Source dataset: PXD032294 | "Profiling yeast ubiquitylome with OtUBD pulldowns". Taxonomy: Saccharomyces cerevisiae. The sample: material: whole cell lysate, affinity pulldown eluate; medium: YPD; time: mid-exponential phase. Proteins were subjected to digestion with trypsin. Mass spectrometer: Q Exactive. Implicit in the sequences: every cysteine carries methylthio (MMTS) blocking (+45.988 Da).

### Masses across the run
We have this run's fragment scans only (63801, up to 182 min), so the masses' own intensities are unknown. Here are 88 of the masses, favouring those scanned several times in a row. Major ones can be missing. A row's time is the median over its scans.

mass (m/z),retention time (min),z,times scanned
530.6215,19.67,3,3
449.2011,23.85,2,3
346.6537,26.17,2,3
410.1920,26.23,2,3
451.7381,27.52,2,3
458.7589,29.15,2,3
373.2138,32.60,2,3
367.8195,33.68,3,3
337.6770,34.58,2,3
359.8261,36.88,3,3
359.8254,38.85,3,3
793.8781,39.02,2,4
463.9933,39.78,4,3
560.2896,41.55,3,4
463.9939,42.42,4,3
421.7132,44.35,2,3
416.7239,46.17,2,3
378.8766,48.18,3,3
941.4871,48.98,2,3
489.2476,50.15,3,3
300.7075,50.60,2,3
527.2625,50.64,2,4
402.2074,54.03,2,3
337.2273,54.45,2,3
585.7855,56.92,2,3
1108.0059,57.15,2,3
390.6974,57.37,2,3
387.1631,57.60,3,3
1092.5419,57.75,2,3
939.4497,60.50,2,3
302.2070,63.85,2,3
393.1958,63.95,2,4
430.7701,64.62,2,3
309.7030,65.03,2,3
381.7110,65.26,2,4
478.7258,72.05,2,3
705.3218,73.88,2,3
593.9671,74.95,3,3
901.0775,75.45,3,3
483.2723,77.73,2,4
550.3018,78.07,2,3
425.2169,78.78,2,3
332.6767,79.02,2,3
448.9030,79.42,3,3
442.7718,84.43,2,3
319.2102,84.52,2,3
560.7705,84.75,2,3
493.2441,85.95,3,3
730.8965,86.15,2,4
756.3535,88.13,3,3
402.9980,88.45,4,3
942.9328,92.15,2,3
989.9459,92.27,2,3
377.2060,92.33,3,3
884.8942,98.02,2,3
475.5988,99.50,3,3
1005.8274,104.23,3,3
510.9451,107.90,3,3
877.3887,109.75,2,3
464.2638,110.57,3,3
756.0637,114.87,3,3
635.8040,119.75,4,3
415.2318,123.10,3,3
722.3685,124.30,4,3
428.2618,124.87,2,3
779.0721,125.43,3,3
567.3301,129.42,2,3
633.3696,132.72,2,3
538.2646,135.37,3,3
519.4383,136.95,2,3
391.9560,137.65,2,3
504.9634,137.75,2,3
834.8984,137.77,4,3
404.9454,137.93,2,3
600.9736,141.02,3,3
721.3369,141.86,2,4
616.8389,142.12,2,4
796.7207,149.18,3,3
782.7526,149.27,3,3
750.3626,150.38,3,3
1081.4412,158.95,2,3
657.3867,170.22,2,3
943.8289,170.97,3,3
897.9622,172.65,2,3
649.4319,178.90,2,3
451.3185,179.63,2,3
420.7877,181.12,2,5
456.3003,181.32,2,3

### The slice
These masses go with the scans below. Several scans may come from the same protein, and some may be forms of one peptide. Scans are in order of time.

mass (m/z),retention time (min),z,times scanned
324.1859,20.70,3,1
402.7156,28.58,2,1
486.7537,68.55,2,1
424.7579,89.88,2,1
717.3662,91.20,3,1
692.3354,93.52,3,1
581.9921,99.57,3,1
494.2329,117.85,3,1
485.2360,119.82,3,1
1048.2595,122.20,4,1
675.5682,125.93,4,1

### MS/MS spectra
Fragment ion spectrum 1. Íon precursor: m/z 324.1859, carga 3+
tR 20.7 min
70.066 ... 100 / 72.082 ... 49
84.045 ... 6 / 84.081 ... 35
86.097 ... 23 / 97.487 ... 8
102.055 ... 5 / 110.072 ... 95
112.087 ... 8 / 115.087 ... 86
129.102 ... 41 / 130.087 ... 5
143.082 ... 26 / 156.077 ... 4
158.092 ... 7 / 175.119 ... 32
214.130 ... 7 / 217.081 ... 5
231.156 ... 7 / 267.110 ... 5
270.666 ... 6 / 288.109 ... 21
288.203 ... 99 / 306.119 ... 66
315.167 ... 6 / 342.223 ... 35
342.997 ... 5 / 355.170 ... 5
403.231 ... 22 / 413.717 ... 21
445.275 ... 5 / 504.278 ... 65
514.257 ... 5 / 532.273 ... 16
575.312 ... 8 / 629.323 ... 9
Interpretation: RGKPEDLR
Confidence: 99%
Source protein: ADP-ribosylation factor-binding protein GGA2 (GGA2, P38817)
Peaks accounted for: 70.07 (imm. P) | 84.05 (imm. E-H2O) | 84.08 (imm. K-NH3) | 86.10 (imm. L/I) | 102.06 (imm. E) | 112.09 (imm. R-NH3) | 158.09 (y1-NH3) | 175.12 (y1) | 214.13 (b2) | 288.20 (y2) | 315.17 (y5^2+) | 342.22 (b3) | 403.23 (y3) | 514.26 (y4-H2O) | 532.27 (y4) | 629.32 (y5)

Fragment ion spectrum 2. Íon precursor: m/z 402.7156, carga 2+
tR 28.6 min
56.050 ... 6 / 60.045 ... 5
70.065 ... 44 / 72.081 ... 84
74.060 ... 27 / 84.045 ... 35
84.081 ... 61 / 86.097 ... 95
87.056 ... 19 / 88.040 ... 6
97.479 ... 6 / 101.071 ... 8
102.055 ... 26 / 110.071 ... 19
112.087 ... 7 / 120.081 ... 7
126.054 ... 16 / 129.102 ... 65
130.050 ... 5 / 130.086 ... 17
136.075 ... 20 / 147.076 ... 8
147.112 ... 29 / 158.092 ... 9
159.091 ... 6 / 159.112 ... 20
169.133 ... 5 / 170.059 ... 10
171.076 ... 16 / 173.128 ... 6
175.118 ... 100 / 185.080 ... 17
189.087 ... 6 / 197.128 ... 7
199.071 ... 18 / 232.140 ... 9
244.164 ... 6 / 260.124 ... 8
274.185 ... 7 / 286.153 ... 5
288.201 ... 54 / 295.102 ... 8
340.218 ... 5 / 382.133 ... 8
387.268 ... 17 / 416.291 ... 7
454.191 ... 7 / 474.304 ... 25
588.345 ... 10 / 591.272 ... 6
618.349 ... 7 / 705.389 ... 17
Interpretation: ESNSVIR
Confidence: 99%
Source protein: ADP-ribosylation factor-binding protein GGA2 (GGA2, P38817)
Peaks accounted for: 60.05 (imm. S) | 72.08 (imm. V) | 84.05 (imm. E-H2O) | 86.10 (imm. L/I) | 87.06 (imm. N) | 102.06 (a1) | 112.09 (imm. R-NH3) | 158.09 (y1-NH3) | 175.12 (y1) | 189.09 (a2) | 199.07 (b2-H2O) | 288.20 (y2) | 387.27 (y3) | 474.30 (y4) | 588.35 (y5)

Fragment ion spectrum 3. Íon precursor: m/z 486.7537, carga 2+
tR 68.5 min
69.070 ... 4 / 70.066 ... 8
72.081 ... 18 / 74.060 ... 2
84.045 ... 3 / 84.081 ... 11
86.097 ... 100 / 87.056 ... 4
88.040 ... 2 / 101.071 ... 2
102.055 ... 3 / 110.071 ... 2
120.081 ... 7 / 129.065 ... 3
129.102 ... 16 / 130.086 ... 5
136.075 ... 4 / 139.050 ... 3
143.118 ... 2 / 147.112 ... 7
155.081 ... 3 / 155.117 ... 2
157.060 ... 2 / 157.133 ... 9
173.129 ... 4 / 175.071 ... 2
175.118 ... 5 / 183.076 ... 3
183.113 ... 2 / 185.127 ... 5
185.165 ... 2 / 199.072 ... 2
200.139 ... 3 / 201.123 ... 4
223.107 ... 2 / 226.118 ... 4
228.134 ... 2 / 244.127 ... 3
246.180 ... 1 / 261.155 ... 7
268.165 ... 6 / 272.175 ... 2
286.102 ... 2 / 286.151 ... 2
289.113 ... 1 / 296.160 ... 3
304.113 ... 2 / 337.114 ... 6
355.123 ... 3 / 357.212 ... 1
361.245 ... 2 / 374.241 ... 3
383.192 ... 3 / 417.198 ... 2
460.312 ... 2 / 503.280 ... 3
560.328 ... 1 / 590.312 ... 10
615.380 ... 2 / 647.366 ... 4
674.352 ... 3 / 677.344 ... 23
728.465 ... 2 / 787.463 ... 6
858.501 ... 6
Interpretation: [-17.0265]-QAISSELNK
Confidence: 99%
Source protein: ADP-ribosylation factor-binding protein GGA2 (GGA2, P38817)
Peaks accounted for: 84.05 (a1) | 84.08 (imm. K-NH3) | 86.10 (imm. L/I) | 87.06 (imm. N) | 101.07 (imm. Q) | 102.06 (imm. E) | 129.10 (y1-H2O) | 130.09 (y1-NH3) | 147.11 (y1) | 155.08 (a2) | 157.06 (internal SS-H2O) | 157.13 (internal AI-CO) | 173.13 (internal IS-CO) | 175.07 (internal SS) | 183.08 (b2) | 183.11 (internal IS-H2O) | 185.13 (internal AI) | 200.14 (internal LN-CO) | 201.12 (internal IS) | 228.13 (internal LN) | 244.13 (y2-NH3) | 261.16 (y2) | 268.17 (a3) | 286.10 (internal SSE-H2O) | 296.16 (b3) | 304.11 (internal SSE) | 357.21 (y3-NH3) | 374.24 (y3) | 383.19 (b4) | 417.20 (internal ISSE) | 503.28 (y4) | 590.31 (y5) | 677.34 (y6)

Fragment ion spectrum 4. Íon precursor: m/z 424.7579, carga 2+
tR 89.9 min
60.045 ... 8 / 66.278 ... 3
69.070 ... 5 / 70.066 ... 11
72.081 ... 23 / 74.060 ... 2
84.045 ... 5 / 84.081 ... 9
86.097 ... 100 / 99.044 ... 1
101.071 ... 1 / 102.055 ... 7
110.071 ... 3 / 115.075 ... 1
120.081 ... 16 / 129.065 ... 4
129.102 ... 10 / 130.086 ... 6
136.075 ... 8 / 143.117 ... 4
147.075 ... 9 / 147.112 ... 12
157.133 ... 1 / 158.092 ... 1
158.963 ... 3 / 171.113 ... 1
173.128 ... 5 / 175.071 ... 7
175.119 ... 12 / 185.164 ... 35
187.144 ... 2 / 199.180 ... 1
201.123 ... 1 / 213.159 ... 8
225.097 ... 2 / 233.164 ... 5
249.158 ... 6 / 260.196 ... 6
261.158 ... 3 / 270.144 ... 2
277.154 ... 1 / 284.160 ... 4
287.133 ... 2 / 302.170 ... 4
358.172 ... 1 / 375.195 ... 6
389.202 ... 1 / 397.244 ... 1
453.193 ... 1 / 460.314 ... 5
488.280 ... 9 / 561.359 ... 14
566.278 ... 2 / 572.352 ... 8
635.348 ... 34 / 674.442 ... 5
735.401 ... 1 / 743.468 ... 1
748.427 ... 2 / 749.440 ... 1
Interpretation: SSITSILK
Confidence: 99%
Source protein: Outer spore wall protein 7 (OSW7, P43611)
Peaks accounted for: 60.05 (a1) | 74.06 (imm. T) | 84.08 (imm. K-NH3) | 86.10 (imm. L/I) | 129.10 (y1-H2O) | 130.09 (y1-NH3) | 147.08 (a2) | 147.11 (y1) | 175.07 (b2) | 260.20 (y2) | 270.14 (b3-H2O) | 284.16 (internal SIT-H2O) | 302.17 (internal SIT) | 389.20 (b4) | 460.31 (y4) | 561.36 (y5) | 674.44 (y6) | 743.47 (y7-H2O)

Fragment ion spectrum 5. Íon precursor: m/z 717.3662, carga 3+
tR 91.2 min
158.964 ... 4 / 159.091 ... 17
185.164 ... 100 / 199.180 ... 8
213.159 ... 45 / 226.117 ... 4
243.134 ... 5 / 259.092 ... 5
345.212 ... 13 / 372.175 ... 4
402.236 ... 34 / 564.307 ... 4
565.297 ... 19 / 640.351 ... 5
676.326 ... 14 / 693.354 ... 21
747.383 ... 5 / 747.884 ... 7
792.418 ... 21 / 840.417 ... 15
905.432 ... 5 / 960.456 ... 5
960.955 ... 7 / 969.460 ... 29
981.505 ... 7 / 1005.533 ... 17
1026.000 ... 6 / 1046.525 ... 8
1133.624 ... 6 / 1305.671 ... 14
Interpretation: VIEEWSTGDKNVVQYGPTK
Confidence: 99%
Source protein: Vacuolar import and degradation protein 27 (VID27, P40157)
Peaks accounted for: 159.09 (imm. W) | 185.16 (a2) | 213.16 (b2) | 243.13 (internal IE) | 259.09 (internal EE) | 345.21 (y3) | 372.18 (internal IEE) | 402.24 (y4) | 565.30 (y5) | 676.33 (y6-NH3) | 693.35 (y6) | 747.38 (y14^2+) | 747.88 (y14^2+ 13C) | 792.42 (y7) | 840.42 (y15^2+) | 960.46 (y17-H2O^2+) | 960.96 (y17-NH3^2+) | 969.46 (y17^2+) | 1005.53 (y9) | 1026.00 (y18^2+) | 1133.62 (y10) | 1305.67 (y12)

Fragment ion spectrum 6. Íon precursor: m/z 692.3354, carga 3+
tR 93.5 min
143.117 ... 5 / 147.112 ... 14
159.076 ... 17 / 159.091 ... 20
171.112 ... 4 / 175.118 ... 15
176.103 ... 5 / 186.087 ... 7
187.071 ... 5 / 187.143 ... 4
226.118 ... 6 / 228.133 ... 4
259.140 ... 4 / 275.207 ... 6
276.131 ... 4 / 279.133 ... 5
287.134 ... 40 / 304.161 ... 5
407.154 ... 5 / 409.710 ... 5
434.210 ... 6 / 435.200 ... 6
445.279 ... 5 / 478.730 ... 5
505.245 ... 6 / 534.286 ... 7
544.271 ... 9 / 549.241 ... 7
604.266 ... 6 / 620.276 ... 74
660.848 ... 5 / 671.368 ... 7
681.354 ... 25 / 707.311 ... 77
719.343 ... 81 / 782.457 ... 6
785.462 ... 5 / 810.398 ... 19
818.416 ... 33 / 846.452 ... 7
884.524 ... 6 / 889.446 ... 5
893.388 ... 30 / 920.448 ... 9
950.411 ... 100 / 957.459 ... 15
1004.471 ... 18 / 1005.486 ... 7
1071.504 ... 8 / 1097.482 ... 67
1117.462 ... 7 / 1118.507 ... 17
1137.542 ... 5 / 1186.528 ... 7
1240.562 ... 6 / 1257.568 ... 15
Interpretation: RYNADVVADNFEFGSDKK
Confidence: 99%
Source protein: Vacuolar import and degradation protein 27 (VID27, P40157)
Peaks accounted for: 143.12 (internal VA-CO) | 147.11 (y1) | 159.08 (internal AD-CO) | 171.11 (internal VA) | 186.09 (internal NA) | 187.07 (internal AD) | 275.21 (y2) | 407.15 (internal FGSD) | 409.71 (b7^2+) | 434.21 (b3) | 505.25 (b4) | 534.29 (y5) | 620.28 (b5) | 681.35 (y6) | 719.34 (b6) | 810.40 (y7) | 818.42 (b7) | 889.45 (b8) | 957.46 (y8) | 1004.47 (b9) | 1071.50 (y9) | 1118.51 (b10) | 1186.53 (y10) | 1257.57 (y11)

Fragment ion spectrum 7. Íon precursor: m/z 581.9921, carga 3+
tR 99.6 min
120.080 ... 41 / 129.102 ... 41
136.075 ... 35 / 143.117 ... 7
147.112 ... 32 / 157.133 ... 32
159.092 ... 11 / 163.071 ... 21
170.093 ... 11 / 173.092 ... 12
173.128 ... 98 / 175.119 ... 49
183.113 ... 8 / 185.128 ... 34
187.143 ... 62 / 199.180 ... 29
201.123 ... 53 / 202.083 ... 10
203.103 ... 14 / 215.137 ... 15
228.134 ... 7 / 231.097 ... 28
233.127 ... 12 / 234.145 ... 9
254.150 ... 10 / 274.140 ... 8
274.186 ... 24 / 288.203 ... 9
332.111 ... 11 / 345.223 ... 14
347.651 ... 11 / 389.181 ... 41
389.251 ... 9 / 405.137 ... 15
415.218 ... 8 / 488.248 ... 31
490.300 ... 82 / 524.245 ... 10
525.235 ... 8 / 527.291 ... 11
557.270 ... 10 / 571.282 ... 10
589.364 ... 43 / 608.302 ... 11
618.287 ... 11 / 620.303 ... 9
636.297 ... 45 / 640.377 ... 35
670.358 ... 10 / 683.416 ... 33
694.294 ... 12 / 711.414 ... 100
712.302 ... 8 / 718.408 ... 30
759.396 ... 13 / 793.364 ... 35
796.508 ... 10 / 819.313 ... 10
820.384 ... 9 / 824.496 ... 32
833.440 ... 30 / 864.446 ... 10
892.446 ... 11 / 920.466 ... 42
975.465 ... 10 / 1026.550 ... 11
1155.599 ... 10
Interpretation: IRQELALSDEVTTIR
Confidence: 99%
Source protein: Phosphoenolpyruvate carboxykinase (ATP) (PCK1, P10963)
Peaks accounted for: 175.12 (y1) | 288.20 (y2) | 332.11 (internal SDE) | 389.25 (y3) | 490.30 (y4) | 527.29 (b4) | 589.36 (y5) | 640.38 (b5) | 683.42 (a6) | 711.41 (b6) | 718.41 (y6) | 796.51 (a7) | 824.50 (b7) | 833.44 (y7) | 920.47 (y8) | 1026.55 (b9) | 1155.60 (b10)

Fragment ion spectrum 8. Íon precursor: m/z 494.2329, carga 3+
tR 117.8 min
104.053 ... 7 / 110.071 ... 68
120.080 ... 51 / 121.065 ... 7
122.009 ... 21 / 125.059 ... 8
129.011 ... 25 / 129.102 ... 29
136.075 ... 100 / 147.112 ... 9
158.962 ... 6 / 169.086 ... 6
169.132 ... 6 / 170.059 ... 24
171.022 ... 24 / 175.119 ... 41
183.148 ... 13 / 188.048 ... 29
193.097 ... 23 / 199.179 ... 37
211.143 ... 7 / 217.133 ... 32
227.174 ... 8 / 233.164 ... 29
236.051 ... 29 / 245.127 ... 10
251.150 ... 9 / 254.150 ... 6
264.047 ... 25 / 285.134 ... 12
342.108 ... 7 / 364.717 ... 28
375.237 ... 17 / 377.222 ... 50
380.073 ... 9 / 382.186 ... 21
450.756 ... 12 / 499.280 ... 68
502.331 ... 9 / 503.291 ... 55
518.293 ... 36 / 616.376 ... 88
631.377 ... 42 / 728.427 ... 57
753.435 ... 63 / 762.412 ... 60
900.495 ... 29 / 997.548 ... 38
Interpretation: NCGYPFHLQISR
Confidence: 99%
Source protein: ADP-ribosylation factor-binding protein GGA2 (GGA2, P38817)
Peaks accounted for: 110.07 (imm. H) | 120.08 (imm. F) | 136.08 (imm. Y) | 175.12 (y1) | 236.05 (a2) | 245.13 (y2-NH3) | 251.15 (internal HL) | 264.05 (b2) | 285.13 (internal FH) | 375.24 (y3) | 377.22 (y6^2+) | 382.19 (internal PFH) | 450.76 (y7^2+) | 499.28 (y8^2+) | 503.29 (y4) | 616.38 (y5) | 753.44 (y6) | 900.50 (y7) | 997.55 (y8)

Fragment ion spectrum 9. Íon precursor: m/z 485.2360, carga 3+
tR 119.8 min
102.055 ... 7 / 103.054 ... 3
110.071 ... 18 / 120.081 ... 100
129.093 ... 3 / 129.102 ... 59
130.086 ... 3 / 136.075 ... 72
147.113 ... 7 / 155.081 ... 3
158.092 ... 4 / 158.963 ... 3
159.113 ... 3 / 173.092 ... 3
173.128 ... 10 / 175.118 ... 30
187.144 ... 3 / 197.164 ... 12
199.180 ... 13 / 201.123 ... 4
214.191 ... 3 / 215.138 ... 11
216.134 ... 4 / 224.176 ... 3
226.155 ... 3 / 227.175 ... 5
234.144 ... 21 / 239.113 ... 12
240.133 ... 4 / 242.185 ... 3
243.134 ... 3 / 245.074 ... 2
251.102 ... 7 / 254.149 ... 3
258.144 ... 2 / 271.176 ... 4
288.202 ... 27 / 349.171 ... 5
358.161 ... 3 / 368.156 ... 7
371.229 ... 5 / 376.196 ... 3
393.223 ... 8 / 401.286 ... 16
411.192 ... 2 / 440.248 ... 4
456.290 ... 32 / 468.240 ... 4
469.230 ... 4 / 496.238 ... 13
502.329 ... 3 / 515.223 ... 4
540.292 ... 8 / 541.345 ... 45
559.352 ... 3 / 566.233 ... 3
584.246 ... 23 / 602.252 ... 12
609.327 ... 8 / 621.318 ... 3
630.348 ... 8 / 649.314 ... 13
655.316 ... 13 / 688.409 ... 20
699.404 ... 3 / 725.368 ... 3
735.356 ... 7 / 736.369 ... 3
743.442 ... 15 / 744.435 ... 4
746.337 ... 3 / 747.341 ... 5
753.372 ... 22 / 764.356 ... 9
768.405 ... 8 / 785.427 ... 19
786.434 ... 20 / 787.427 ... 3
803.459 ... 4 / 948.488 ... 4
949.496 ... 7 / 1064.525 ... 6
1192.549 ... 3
Interpretation: HTEFSVGSLFDSK
Confidence: 99%
Source protein: Outer spore wall protein 7 (OSW7, P43611)
Peaks accounted for: 102.06 (imm. E) | 110.07 (imm. H) | 120.08 (imm. F) | 129.10 (y1-H2O) | 130.09 (y1-NH3) | 147.11 (y1) | 216.13 (y2-H2O) | 234.14 (y2) | 239.11 (b2) | 240.13 (internal GSL-H2O) | 258.14 (internal GSL) | 349.17 (y3) | 368.16 (b3) | 496.24 (y4) | 515.22 (b4) | 584.25 (b5-H2O) | 602.25 (b5) | 609.33 (y5) | 753.37 (y7)

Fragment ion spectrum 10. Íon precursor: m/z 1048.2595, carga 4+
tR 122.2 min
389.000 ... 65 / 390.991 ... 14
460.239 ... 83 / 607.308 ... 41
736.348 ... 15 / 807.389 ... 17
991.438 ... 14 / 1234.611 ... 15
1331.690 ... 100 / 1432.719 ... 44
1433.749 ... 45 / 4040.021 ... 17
Interpretation: VQGTHTVQSSTQEDKILDGDTSNSQVTPSLNIAEFPTDK via the M+2 peak
Confidence: 30%
Also possible: VQGTHTVQSSTQEDKILDGDTSN[+0.9840]SQVTPSLNIAEFPTDK via the M+1 peak 15%
Source protein: PHO85 cyclin-6 (PCL6, P40038), if the peptide is right
Peaks accounted for (first sequence): 460.24 (y4) | 607.31 (y5) | 736.35 (y6) | 807.39 (y7) | 1234.61 (y11) | 1331.69 (y12) | 1432.72 (y13)

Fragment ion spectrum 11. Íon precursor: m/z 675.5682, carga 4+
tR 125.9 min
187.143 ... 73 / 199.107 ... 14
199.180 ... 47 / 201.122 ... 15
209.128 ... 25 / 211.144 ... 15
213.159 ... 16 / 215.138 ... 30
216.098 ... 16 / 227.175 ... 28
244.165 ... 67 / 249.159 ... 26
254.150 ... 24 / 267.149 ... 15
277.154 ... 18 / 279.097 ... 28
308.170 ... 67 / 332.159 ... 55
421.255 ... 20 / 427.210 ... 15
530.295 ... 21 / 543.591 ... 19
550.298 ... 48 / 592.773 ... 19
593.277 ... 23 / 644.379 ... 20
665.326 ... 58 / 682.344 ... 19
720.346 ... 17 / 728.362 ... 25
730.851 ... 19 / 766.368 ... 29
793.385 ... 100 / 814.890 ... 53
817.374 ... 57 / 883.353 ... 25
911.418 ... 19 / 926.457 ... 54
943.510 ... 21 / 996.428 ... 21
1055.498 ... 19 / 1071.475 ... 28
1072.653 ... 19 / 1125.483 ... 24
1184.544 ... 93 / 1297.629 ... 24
Interpretation: GLHLEDQYDPAYIEENHSNWLR
Confidence: 99%
Source protein: Outer spore wall protein 7 (OSW7, P43611)
Peaks accounted for: 249.16 (internal YI-CO) | 277.15 (internal YI) | 279.10 (internal YD) | 308.17 (b3) | 332.16 (internal PAY) | 421.26 (b4) | 543.59 (y13^3+) | 550.30 (b5) | 592.77 (y9^2+) | 593.28 (y9^2+ 13C) | 665.33 (b6) | 730.85 (y11^2+) | 766.37 (y12^2+) | 793.39 (b7) | 814.89 (y13^2+) | 926.46 (y7) | 1055.50 (y8) | 1071.48 (b9) | 1184.54 (y9) | 1297.63 (y10)

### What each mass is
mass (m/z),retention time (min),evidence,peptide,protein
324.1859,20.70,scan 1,RGKPEDLR,GGA2
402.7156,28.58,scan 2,ESNSVIR,GGA2
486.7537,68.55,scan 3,[-17.0265]-QAISSELNK,GGA2
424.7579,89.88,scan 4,SSITSILK,OSW7
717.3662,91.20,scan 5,VIEEWSTGDKNVVQYGPTK,VID27
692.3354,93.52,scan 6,RYNADVVADNFEFGSDKK,VID27
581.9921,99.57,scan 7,IRQELALSDEVTTIR,PCK1
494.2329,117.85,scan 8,NCGYPFHLQISR,GGA2
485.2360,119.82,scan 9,HTEFSVGSLFDSK,OSW7
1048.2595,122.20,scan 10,VQGTHTVQSSTQEDKILDGDTSNSQVTPSLNIAEFPTDK via the M+2 peak (only a guess),"PCL6, if the peptide is right"
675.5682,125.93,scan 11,GLHLEDQYDPAYIEENHSNWLR,OSW7

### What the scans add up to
- Scans 1, 2, 3 and 8: 4 peptides of ADP-ribosylation factor-binding protein GGA2 (GGA2, P38817). These scans cover residues 93-104, 209-216, 238-246 and 490-496 of its 585 residues.
- Scans 4, 9 and 11: 3 peptides of Outer spore wall protein 7 (OSW7, P43611). These scans cover residues 41-53, 345-352 and 413-434 of its 510 residues.
- Scans 5 and 6: 2 peptides of Vacuolar import and degradation protein 27 (VID27, P40157). These scans cover residues 504-522 and 729-746 of its 782 residues.